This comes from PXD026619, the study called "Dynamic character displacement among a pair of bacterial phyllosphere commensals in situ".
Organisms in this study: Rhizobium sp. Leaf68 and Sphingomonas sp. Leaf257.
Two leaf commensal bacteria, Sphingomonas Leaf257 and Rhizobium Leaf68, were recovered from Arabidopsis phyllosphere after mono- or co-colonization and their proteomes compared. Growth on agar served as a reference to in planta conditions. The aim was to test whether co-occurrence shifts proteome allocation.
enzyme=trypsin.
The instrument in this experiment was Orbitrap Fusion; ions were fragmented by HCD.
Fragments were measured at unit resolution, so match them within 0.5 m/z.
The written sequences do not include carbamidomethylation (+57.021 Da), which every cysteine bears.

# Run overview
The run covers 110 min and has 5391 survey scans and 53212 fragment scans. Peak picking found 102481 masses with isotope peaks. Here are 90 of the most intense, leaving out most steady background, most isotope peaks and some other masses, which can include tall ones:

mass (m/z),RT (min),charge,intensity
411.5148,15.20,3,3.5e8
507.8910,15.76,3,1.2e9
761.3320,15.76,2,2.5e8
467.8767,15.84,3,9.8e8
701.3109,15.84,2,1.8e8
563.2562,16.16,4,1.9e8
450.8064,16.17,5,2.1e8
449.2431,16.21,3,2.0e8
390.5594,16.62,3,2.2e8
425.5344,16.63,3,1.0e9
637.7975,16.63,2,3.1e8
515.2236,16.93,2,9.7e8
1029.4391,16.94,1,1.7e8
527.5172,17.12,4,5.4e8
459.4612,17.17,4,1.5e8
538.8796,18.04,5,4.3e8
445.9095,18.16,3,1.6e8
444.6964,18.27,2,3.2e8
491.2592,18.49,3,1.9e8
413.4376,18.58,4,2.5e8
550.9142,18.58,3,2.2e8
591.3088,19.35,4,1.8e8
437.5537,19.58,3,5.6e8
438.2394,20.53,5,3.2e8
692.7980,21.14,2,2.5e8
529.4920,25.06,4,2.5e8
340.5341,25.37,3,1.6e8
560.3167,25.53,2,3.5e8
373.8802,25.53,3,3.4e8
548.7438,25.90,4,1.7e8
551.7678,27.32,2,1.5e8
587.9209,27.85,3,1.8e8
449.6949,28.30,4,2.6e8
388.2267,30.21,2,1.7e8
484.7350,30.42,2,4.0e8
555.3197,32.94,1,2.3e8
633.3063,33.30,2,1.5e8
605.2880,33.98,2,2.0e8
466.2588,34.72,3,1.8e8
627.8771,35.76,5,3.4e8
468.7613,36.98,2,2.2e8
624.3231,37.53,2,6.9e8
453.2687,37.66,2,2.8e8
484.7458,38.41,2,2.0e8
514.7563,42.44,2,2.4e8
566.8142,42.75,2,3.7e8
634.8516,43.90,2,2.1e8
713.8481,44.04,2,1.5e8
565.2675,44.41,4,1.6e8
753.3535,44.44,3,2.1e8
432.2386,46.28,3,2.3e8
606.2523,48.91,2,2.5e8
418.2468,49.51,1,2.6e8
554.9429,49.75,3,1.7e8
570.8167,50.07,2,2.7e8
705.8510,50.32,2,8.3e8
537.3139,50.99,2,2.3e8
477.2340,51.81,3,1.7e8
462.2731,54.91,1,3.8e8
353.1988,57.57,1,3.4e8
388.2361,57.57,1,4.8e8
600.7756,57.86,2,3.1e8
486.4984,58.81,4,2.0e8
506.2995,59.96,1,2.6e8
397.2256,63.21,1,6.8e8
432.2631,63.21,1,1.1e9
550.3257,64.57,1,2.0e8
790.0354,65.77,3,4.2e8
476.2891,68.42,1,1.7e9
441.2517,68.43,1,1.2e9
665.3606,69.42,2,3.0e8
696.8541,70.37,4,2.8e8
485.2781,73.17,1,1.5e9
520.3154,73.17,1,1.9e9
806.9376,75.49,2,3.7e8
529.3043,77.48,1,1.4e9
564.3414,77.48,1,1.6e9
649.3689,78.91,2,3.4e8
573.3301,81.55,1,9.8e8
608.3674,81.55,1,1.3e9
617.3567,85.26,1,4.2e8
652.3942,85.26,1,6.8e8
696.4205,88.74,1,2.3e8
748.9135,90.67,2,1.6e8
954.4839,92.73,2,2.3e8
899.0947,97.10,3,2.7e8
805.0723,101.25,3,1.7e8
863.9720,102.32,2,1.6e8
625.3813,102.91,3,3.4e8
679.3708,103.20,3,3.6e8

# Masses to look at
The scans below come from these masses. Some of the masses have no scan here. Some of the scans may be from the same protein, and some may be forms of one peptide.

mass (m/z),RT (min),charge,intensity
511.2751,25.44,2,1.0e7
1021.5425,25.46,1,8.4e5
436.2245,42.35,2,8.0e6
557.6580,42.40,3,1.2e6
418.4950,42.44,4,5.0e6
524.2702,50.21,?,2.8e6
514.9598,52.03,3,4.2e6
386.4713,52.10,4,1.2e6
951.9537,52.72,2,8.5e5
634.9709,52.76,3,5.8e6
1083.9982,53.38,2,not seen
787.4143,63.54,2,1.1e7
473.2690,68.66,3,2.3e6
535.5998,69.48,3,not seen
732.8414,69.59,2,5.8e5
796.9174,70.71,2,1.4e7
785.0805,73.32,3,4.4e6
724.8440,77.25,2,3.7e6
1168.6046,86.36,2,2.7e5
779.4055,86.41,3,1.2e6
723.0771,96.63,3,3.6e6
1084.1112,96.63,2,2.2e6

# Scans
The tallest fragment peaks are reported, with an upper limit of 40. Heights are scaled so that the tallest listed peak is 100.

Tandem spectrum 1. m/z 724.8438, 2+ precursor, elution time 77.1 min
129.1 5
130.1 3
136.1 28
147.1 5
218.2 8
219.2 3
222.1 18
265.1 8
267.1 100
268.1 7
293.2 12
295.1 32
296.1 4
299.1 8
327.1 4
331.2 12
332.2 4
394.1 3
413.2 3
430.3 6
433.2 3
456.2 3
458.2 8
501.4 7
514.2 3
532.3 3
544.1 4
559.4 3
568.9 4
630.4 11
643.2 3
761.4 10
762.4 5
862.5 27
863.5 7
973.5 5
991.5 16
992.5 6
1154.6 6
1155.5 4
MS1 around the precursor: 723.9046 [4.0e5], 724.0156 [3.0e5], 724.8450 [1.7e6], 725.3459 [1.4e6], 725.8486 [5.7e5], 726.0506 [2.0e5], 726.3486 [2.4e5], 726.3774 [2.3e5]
Rank 1: MYYETMEAVLAK
Probability: 0.99
Protein: Protease modulator HflK (N4G62_08620, A0ABU5LQ82, Sphingomonas sanguinis)
Ion assignments:
ion	m/z
a(2)	267.1
b(2)	295.1
Y immonium	136.1
y(8)	862.5
y(9)	991.5
y(3)	331.2
y(6)	630.4
y(7)	761.4
b(3)	458.2
y(2)	218.2
y(8) 13C	863.5
y(5)	501.4
y(10)	1154.6
y(9) 13C	992.5
y(7) 13C	762.4
y(1)	147.1
y(1)-H2O	129.1
y(9)-H2O	973.5
y(10)-H2O++	568.9
y(10) 13C	1155.5
y(4)-NH3	413.2

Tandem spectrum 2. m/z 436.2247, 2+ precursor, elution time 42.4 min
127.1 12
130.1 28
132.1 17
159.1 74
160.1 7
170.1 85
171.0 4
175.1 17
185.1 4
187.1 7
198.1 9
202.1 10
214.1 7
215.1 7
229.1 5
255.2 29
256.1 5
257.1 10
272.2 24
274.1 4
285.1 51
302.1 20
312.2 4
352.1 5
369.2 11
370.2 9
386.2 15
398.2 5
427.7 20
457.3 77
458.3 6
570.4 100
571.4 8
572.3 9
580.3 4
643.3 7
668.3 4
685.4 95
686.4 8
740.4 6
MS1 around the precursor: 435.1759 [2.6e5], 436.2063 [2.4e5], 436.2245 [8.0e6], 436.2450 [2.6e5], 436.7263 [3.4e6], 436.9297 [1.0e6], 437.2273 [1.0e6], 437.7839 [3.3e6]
Rank 1: WDIANPR
Probability: 0.99
Protein: Protease modulator HflK (N4G62_08620, A0ABU5LQ82, Sphingomonas sanguinis)
Ion assignments:
ion	m/z
y(5)	570.4
y(6)	685.4
y(4)	457.3
y(2)-NH3	255.2
y(2)	272.2
b(2)	302.1
y(1)	175.1
y(3)	386.2
y(3)-NH3	369.2
a(5)	572.3
y(6) 13C	686.4
y(5) 13C	571.4
b(3)-NH3	398.2
y(4)++	229.1
a(2)	274.1
y(6)-NH3	668.3

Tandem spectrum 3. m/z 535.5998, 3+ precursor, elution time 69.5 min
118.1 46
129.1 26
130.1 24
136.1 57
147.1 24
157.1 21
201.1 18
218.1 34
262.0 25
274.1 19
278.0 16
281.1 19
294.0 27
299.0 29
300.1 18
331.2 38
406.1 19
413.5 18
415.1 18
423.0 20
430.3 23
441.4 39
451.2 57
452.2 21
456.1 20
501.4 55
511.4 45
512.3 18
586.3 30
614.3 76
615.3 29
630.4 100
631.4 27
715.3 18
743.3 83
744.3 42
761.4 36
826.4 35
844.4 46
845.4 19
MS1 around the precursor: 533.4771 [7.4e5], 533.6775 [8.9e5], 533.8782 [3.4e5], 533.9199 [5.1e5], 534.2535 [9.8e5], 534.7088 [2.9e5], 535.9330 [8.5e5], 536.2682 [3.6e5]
Against scan 1, this peptide measures about 156.10 Da heavier. The peaks in common include scan 1's y(1), y(2), y(3), y(5), y(6) and y(7). Shifted by that mass: that scan's b(2) to 451.2 (b(3) here), b(3) to 614.3 (b(4) here).
Rank 1: RMYYETMEAVLAK
Probability: 0.99
Protein: Protease modulator HflK (N4G62_08620, A0ABU5LQ82, Sphingomonas sanguinis)
Ion assignments:
ion	m/z
y(6)	630.4
b(5)	743.3
b(4)	614.3
b(3)	451.2
Y immonium	136.1
y(5)	501.4
b(6)	844.4
b(5) 13C	744.3
y(3)	331.2
y(7)	761.4
b(6)-H2O	826.4
y(2)	218.1
a(4)	586.3
b(4) 13C	615.3
y(6) 13C	631.4
a(1) or y(1)-H2O	129.1
y(1)	147.1
y(4)	430.3
b(3) 13C	452.2
b(6)++ or y(8)-H2O++	423.0
b(6) 13C	845.4
a(5)	715.3
y(2)-NH3	201.1

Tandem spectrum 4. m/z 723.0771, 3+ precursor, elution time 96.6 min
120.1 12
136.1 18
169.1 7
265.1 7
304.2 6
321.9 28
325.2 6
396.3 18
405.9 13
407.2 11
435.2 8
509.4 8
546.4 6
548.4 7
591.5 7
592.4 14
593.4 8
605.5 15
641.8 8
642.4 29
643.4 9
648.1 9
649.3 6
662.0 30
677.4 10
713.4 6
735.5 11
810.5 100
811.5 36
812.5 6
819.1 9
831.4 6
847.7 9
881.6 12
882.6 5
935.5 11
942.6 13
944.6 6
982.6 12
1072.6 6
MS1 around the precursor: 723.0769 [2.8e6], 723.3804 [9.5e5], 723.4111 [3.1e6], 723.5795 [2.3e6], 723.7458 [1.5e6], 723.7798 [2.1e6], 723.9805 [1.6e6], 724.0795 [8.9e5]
Rank 1: YTGILEPGIQITAPAPIASVR
Probability: 0.99
Protein: a variant or close relative of Protease modulator HflK (N4G62_08620, A0ABU5LQ82, Sphingomonas sanguinis)
Ion assignments:
ion	m/z
y(8)	810.5
y(8) 13C	811.5
y(6)	642.4
y(6)++	321.9
Y immonium	136.1
y(8)++	405.9
y(10)	982.6
y(9)	881.6
b(6)	677.4
y(6) 13C	643.4
b(4)	435.2
b(2)	265.1
b(10)	1072.6
b(8)	831.4
b(9)	944.6
y(7)	713.4
b(3)-H2O	304.2
y(9) 13C	882.6

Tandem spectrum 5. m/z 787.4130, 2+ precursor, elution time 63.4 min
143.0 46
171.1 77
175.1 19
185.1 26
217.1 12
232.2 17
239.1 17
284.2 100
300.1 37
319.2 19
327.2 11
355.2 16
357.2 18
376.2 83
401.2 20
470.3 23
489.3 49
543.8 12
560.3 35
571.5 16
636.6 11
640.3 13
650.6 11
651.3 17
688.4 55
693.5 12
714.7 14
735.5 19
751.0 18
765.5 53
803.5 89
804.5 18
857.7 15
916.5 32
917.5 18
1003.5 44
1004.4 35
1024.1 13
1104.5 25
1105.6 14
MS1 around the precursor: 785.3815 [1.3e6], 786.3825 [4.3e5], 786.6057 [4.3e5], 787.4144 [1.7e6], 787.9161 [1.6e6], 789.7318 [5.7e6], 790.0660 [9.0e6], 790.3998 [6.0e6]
Rank 1: AVIADTSLDQALGSGR
Probability: 0.99
Protein: Protease modulator HflK (N4G62_08620, A0ABU5LQ82, Sphingomonas sanguinis)
Ion assignments:
ion	m/z
b(3)	284.2
y(8)	803.5
y(4)	376.2
b(2)	171.1
y(7)	688.4
y(5)	489.3
a(2)	143.0
y(10)	1003.5
y(10) 13C	1004.4
y(6)	560.3
y(9)	916.5
y(11)	1104.5
b(5)	470.3
y(3)	319.2
y(1)	175.1
y(8) 13C	804.5
y(9) 13C	917.5
y(2)	232.2
b(6)	571.5
b(4)	355.2
y(11) 13C	1105.6
b(7)-H2O	640.3
y(11)-H2O++	543.8
y(14)-H2O++	693.5
a(4)	327.2

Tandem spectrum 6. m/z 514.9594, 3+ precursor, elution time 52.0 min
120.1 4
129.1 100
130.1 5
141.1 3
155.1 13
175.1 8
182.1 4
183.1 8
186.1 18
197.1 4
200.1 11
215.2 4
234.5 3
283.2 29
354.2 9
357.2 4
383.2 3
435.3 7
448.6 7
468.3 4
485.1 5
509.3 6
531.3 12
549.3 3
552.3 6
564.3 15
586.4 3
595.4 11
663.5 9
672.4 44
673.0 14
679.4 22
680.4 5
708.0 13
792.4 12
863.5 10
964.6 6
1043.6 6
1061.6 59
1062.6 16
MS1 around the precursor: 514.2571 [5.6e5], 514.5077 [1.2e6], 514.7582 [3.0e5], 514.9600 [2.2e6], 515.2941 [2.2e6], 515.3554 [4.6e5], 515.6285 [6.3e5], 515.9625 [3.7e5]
Rank 1: KAPGKPTALDEFIR
Probability: 0.99
Protein: Protease modulator HflK (N4G62_08620, A0ABU5LQ82, Sphingomonas sanguinis)
Ion assignments:
ion	m/z
y(9)	1061.6
y(12)++	672.4
y(5)	679.4
y(9) 13C	1062.6
y(4)	564.3
y(13)++	708.0
y(9)++	531.3
y(6)	792.4
y(10)++	595.4
b(2)	200.1
y(7)	863.5
b(4)	354.2
y(12)-H2O++ or b(7)-NH3	663.5
b(2)-NH3	183.1
y(1)	175.1
y(3)	435.3
y(12)+++	448.6
y(8)	964.6
y(9)-H2O	1043.6
precursor-H2O+++	509.3
b(2)-H2O	182.1
F immonium	120.1
y(10)-H2O++	586.4

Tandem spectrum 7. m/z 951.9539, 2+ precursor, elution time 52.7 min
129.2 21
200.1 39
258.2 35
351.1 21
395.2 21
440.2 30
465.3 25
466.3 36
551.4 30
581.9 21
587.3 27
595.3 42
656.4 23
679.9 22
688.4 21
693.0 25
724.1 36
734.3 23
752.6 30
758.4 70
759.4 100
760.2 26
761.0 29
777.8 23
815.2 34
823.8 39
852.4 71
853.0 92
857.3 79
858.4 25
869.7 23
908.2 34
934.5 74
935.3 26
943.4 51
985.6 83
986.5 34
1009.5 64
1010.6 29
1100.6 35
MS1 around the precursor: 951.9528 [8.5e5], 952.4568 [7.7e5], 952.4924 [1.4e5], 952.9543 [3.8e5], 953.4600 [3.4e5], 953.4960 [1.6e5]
Rank 1: AQGEAAQFDKVYEQYR
Probability: 0.99
Protein: Protease modulator HflK (N4G62_08620, A0ABU5LQ82, Sphingomonas sanguinis)
Ion assignments:
ion	m/z
y(12)++	759.4
y(7)	985.6
y(6)	857.3
y(14)++	852.4
y(5)	758.4
precursor-H2O++	943.4
y(4)	595.3
y(13)++	823.8
b(2)	200.1
y(11)++	724.1
y(3)	466.3
y(8)	1100.6
y(7) 13C	986.5
b(5)-NH3	440.2
y(6) 13C	858.4
b(7)	656.4
y(10)++	688.4

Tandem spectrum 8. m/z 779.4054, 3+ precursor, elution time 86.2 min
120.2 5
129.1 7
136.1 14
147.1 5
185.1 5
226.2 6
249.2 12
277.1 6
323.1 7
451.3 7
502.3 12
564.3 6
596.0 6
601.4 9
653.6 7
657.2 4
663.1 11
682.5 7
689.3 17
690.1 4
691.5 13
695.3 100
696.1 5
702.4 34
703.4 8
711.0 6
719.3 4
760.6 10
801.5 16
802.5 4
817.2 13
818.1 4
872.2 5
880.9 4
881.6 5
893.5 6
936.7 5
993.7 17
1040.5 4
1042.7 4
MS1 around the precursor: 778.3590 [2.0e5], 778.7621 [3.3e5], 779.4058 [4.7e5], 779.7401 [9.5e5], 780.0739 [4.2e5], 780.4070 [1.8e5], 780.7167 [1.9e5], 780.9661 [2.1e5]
Rank 1: (pyro)-QAAPPQQIVDDFNKVTVAQQR
Probability: 0.99
Protein: Protease modulator HflK (N4G62_08620, A0ABU5LQ82, Sphingomonas sanguinis)
Ion assignments:
ion	m/z
y(18)+++ or b(13)-H2O++	695.3
y(6)	702.4
y(17)++	993.7
y(18)-H2O+++ or y(18)-NH3+++	689.3
y(7)	801.5
y(14)++	817.2
y(4)	502.3
y(17)+++	663.1
y(13)++	760.6
y(5)	601.4
y(6) 13C	703.4
y(11)++	653.6
y(10)++	596.0
y(12)++	711.0
a(3)	226.2
F immonium	120.2
y(7) 13C	802.5
y(15)++	880.9

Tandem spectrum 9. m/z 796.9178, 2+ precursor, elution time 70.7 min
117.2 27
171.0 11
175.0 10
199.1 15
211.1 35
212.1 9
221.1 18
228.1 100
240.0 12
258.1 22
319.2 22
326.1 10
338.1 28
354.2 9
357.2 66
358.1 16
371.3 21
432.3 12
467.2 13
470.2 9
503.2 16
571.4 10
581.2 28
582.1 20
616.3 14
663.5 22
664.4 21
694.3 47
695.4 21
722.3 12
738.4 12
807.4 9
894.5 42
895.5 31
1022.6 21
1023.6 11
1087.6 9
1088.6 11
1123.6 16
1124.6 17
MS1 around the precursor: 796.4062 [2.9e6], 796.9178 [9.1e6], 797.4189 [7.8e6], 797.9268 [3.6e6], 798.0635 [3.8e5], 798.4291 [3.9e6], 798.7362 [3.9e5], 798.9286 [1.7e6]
Rank 1: VQELTQSILNEYR
Probability: 0.99
Protein: a variant or close relative of Protease modulator HflK (N4G62_08620, A0ABU5LQ82, Sphingomonas sanguinis)
Ion assignments:
ion	m/z
b(2)	228.1
b(3)	357.2
y(5)	694.3
y(7)	894.5
b(2)-NH3	211.1
y(4)	581.2
y(2)	338.1
y(5) 13C	695.4
y(8)	1022.6
y(9)	1123.6
b(3) 13C	358.1
y(3)	467.2
y(8) 13C	1023.6
y(1)	175.0
b(5)	571.4
b(4)	470.2
y(6)	807.4

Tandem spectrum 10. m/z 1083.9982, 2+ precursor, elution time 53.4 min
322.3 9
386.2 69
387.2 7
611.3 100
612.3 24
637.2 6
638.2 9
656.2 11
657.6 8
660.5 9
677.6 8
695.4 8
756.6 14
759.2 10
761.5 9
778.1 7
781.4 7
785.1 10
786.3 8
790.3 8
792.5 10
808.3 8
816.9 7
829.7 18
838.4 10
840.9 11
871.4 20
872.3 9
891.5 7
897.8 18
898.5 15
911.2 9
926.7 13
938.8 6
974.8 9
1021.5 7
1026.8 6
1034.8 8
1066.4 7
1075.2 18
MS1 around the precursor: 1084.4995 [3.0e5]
Rank 1: GSGGGGPGEGPGGSGGGFGGLPGAPGGR
Probability: 0.90
Protein: Protease modulator HflK (N4G62_08620, A0ABU5LQ82, Sphingomonas sanguinis)
Ion assignments:
ion	m/z
y(7)	611.3
y(4)	386.2
y(7) 13C	612.3
precursor-H2O++	1075.2
y(22)++	897.8
y(19)++	756.6
y(23)++	926.7
b(9)	656.2
y(10)	838.4
b(11)-H2O	792.5
b(9)-H2O	638.2
b(10)-H2O	695.4
y(9)	781.4
y(4) 13C	387.2

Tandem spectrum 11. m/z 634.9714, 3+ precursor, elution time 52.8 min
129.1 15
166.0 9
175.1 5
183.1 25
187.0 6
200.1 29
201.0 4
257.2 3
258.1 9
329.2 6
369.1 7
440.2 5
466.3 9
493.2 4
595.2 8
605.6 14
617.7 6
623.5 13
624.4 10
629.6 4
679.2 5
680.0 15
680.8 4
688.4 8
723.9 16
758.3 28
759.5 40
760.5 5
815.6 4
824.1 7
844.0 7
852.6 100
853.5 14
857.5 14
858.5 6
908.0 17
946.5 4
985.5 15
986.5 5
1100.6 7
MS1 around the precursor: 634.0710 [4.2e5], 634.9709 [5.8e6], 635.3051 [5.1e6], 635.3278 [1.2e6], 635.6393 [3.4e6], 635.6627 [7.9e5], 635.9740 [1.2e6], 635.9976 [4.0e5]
Same neutral mass as scan 7, in a different charge state and at about the same time. Shared peaks include scan 7's y(6), y(7), y(8), y(10)++, y(11)++, y(12)++, y(13)++ and y(14)++.
Rank 1: AQGEAAQFDKVYEQYR
Probability: 0.99
Protein: Protease modulator HflK (N4G62_08620, A0ABU5LQ82, Sphingomonas sanguinis)
Ion assignments:
ion	m/z
y(14)++	852.6
y(12)++	759.5
b(2)	200.1
y(5)	758.3
b(2)-NH3	183.1
y(11)++	723.9
b(3)++	129.1
y(7)	985.5
y(6)	857.5
y(3)	466.3
y(4)	595.2
y(10)++	688.4
y(8)	1100.6
y(13)++	824.1
b(4)-NH3	369.1
y(6) 13C	858.5
y(1)	175.1
b(5)-NH3	440.2
y(7) 13C	986.5
y(7)++	493.2
b(3)	257.2

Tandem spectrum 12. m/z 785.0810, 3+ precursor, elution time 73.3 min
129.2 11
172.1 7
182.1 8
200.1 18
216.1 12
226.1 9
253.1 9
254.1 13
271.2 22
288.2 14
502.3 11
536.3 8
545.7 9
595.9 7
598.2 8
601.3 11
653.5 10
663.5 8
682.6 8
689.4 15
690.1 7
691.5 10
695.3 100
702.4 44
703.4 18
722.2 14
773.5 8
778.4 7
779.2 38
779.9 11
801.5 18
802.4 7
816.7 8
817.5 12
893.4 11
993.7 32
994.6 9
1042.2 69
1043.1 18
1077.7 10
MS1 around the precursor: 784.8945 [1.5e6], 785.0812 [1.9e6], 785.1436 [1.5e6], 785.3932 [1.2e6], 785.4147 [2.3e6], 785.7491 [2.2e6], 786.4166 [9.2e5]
Compared with scan 8, this peptide measures about 17.03 Da heavier. The peaks in common include that scan's y(4), y(5), y(6), y(7), y(10)++, y(11)++ and y(17)++.
Rank 1: QAAPPQQIVDDFNKVTVAQQR
Probability: 0.99
Protein: Protease modulator HflK (N4G62_08620, A0ABU5LQ82, Sphingomonas sanguinis)
Ion assignments:
ion	m/z
y(18)+++	695.3
y(18)++	1042.2
y(6)	702.4
precursor-H2O+++	779.2
y(17)++	993.7
b(3)	271.2
b(2)	200.1
y(7)	801.5
b(3)-NH3	254.1
y(3)++	216.1
y(4)	502.3
y(5)	601.3
y(19)++	1077.7
y(11)++	653.5
b(3)-H2O	253.1
b(2)-H2O	182.1
y(7) 13C	802.4
y(10)++	595.9
a(2)	172.1

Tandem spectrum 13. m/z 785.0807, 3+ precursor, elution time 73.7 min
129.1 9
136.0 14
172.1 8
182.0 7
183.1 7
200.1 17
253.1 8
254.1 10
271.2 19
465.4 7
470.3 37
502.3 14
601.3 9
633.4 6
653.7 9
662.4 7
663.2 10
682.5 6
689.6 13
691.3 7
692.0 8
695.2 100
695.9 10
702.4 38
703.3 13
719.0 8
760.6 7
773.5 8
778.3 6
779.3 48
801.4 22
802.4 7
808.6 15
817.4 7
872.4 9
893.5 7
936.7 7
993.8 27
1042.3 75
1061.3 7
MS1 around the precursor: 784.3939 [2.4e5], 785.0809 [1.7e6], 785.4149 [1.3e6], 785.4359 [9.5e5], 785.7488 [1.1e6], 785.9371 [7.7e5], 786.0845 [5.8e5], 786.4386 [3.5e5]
The same precursor as scan 12 and at about the same time. Shared peaks include scan 12's y(4), y(5), y(6), y(7), y(11)++, y(17)++, y(18)++ and y(18)+++.
Rank 1: QAAPPQQIVDDFNKVTVAQQR
Probability: 0.99
Protein: Protease modulator HflK (N4G62_08620, A0ABU5LQ82, Sphingomonas sanguinis)
Ion assignments:
ion	m/z
y(18)+++	695.2
y(18)++	1042.3
precursor-H2O+++	779.3
y(6)	702.4
y(17)++	993.8
y(7)	801.4
b(3)	271.2
b(2)	200.1
y(4)	502.3
b(3)++	136.0
b(3)-NH3	254.1
y(11)++	653.7
y(5)	601.3
y(15)-NH3++ or y(15)-H2O++	872.4
b(3)-H2O	253.1
a(2)	172.1
y(19)+++	719.0
b(2)-NH3	183.1
y(7) 13C	802.4
y(13)++	760.6
b(2)-H2O	182.0

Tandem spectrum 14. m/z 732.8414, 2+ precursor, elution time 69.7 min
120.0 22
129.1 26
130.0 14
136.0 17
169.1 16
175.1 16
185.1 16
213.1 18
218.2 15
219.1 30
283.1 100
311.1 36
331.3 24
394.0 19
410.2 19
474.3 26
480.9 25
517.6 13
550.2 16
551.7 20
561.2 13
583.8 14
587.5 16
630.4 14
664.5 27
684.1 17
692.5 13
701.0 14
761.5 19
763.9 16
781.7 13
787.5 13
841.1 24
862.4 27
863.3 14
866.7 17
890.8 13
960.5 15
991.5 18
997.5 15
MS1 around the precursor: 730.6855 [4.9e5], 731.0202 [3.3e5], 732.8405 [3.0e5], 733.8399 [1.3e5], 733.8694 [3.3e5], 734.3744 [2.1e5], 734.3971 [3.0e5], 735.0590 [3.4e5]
Against scan 1, the neutral mass is about 16.00 Da heavier. Recurring here: that scan's y(2), y(3), y(6), y(7), y(8) and y(9). Shifted by that mass: scan 1's b(2) to 311.1, b(3) to 474.3.
Rank 1: M(ox)YYETMEAVLAK
Probability: 0.99
Protein: Protease modulator HflK (N4G62_08620, A0ABU5LQ82, Sphingomonas sanguinis)
Ion assignments:
ion	m/z
a(2)	283.1
b(2)	311.1
y(8)	862.4
b(3)	474.3
y(1)-H2O	129.1
y(3)	331.3
a(1)	120.0
y(7)	761.5
y(9)	991.5
Y immonium	136.0
y(2)	218.2
y(6)	630.4
y(8) 13C	863.3

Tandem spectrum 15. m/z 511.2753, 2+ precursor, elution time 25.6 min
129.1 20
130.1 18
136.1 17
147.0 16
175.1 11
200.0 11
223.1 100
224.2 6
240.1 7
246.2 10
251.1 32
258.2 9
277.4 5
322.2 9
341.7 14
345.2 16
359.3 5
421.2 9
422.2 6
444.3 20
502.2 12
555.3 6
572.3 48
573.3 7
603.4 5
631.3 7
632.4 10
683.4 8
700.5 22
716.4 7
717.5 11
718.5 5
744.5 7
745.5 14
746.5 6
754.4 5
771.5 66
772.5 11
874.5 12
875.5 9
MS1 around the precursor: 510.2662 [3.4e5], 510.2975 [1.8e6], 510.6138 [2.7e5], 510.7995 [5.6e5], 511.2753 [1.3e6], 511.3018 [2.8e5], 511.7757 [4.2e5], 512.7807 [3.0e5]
Rank 1: SYAQQVVAR
Probability: 0.99
Protein: Protease modulator HflK (N4G62_08620, A0ABU5LQ82, Sphingomonas sanguinis)
Ion assignments:
ion	m/z
a(2)	223.1
y(7)	771.5
y(5)	572.3
b(2)	251.1
y(6)	700.5
y(4)	444.3
Y immonium	136.1
y(3)	345.2
precursor-H2O++	502.2
y(1)	175.1
y(7) 13C	772.5
y(2)	246.2
b(3)	322.2
y(6)-NH3	683.4
y(5) 13C	573.3
y(5)-NH3	555.3
y(7)-NH3	754.4

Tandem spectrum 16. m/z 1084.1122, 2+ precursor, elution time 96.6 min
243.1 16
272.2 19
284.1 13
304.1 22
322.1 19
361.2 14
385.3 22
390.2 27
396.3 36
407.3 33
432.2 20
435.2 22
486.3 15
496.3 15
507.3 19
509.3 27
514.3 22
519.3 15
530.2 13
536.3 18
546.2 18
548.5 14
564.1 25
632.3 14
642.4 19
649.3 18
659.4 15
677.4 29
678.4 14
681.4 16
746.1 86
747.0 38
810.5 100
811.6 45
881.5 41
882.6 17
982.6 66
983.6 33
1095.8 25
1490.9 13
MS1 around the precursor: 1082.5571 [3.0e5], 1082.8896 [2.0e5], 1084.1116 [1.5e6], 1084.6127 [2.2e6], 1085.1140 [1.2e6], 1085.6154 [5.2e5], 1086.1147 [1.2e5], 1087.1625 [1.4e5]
The same neutral mass as scan 4, in a different charge state and at about the same time. Recurring here: scan 4's b(4), b(6), y(6), y(8), y(9) and y(10).
Rank 1: YTGILEPGIQITAPAPIASVR
Probability: 0.99
Protein: a variant or close relative of Protease modulator HflK (N4G62_08620, A0ABU5LQ82, Sphingomonas sanguinis)
Ion assignments:
ion	m/z
y(8)	810.5
y(15)++	746.1
y(10)	982.6
y(8) 13C	811.6
y(9)	881.5
a(4)	407.3
y(10) 13C	983.6
b(6)	677.4
y(11)	1095.8
b(4)	435.2
b(3)-H2O	304.1
y(4)	432.2
y(6)	642.4
b(3)	322.1
a(6)	649.3
y(9) 13C	882.6
b(6)-H2O	659.4
b(6) 13C	678.4
y(3)	361.2
y(11)++ or b(5)	548.5
y(15)	1490.9
b(5)-H2O	530.2

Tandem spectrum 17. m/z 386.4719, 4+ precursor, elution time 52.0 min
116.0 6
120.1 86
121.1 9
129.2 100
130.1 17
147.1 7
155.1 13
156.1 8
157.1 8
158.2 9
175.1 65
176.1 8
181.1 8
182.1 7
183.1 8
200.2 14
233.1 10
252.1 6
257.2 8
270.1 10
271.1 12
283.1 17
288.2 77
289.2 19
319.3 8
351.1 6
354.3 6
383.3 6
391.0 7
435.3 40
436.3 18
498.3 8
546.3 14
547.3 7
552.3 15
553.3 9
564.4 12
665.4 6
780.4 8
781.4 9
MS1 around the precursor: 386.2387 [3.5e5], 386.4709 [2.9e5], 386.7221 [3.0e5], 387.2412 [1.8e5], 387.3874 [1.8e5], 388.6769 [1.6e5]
Same neutral mass as scan 6, in a different charge state and at about the same time. Shared peaks include that scan's b(2), b(4), y(1), y(3) and y(4).
Rank 1: KAPGKPTALDEFIR
Probability: 0.99
Protein: Protease modulator HflK (N4G62_08620, A0ABU5LQ82, Sphingomonas sanguinis)
Ion assignments:
ion	m/z
F immonium	120.1
y(2)	288.2
y(1)	175.1
y(3)	435.3
b(2)	200.2
y(2)-NH3	271.1
y(4)	564.4
y(2)-H2O	270.1
y(1)-NH3	158.2
y(1)-H2O	157.1
b(2)-NH3	183.1
b(4)	354.3

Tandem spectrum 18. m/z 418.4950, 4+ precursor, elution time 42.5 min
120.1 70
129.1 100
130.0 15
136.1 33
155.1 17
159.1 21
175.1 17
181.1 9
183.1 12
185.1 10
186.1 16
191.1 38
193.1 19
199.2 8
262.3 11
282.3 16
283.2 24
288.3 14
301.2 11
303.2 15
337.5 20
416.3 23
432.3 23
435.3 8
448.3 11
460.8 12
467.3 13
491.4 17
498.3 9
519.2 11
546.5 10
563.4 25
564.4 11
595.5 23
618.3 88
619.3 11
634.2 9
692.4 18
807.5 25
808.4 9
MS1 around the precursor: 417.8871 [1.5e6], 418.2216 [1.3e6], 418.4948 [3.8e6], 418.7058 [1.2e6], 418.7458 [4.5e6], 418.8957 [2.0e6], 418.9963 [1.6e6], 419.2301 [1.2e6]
Against scan 17, the neutral mass is about 128.09 Da heavier. Shifted by that mass: scan 17's y(1) to 303.2 (y(2) here), y(2) to 416.3 (y(3) here), y(3) to 563.4 (y(4) here), y(4) to 692.4 (y(5) here).
Rank 1: KAPGKPTALDEFIRK
Probability: 0.99
Protein: Protease modulator HflK (N4G62_08620, A0ABU5LQ82, Sphingomonas sanguinis)
Ion assignments:
ion	m/z
y(1)-H2O	129.1
F immonium	120.1
y(6)	807.5
y(4)	563.4
y(3)	416.3
y(10)++	595.5
y(5)	692.4
y(4)++	282.3
y(2)	303.2
b(2)-NH3	183.1
y(7)++	460.8
y(4) 13C	564.4
y(6) 13C	808.4

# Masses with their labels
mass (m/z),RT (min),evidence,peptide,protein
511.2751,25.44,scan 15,SYAQQVVAR,Protease modulator HflK (A0ABU5LQ82)
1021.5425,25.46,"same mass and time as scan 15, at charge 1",SYAQQVVAR,Protease modulator HflK (A0ABU5LQ82)
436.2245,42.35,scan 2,WDIANPR,Protease modulator HflK (A0ABU5LQ82)
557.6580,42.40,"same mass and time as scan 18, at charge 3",KAPGKPTALDEFIRK,Protease modulator HflK (A0ABU5LQ82)
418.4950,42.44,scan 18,KAPGKPTALDEFIRK,Protease modulator HflK (A0ABU5LQ82)
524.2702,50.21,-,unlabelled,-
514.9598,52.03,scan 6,KAPGKPTALDEFIR,Protease modulator HflK (A0ABU5LQ82)
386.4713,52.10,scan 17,KAPGKPTALDEFIR,Protease modulator HflK (A0ABU5LQ82)
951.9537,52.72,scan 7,AQGEAAQFDKVYEQYR,Protease modulator HflK (A0ABU5LQ82)
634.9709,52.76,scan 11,AQGEAAQFDKVYEQYR,Protease modulator HflK (A0ABU5LQ82)
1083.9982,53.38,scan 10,GSGGGGPGEGPGGSGGGFGGLPGAPGGR,Protease modulator HflK (A0ABU5LQ82)
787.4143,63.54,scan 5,AVIADTSLDQALGSGR,Protease modulator HflK (A0ABU5LQ82)
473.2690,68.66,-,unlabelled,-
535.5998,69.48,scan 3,RMYYETMEAVLAK,Protease modulator HflK (A0ABU5LQ82)
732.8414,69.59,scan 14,M(ox)YYETMEAVLAK,Protease modulator HflK (A0ABU5LQ82)
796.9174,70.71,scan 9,VQELTQSILNEYR,a variant or close relative of Protease modulator HflK (A0ABU5LQ82)
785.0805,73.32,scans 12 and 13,QAAPPQQIVDDFNKVTVAQQR,Protease modulator HflK (A0ABU5LQ82)
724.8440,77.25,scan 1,MYYETMEAVLAK,Protease modulator HflK (A0ABU5LQ82)
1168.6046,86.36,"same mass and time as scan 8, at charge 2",(pyro)-QAAPPQQIVDDFNKVTVAQQR,Protease modulator HflK (A0ABU5LQ82)
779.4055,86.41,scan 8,(pyro)-QAAPPQQIVDDFNKVTVAQQR,Protease modulator HflK (A0ABU5LQ82)
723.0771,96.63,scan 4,YTGILEPGIQITAPAPIASVR,a variant or close relative of Protease modulator HflK (A0ABU5LQ82)
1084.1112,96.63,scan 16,YTGILEPGIQITAPAPIASVR,a variant or close relative of Protease modulator HflK (A0ABU5LQ82)

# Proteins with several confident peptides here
- Scans 1, 2, 3, 4, 5, 6, 7, 8, 9, 10, 11, 12, 13, 14, 15, 16, 17 and 18: 12 peptides of Protease modulator HflK (N4G62_08620, A0ABU5LQ82, Sphingomonas sanguinis) or of its close relatives.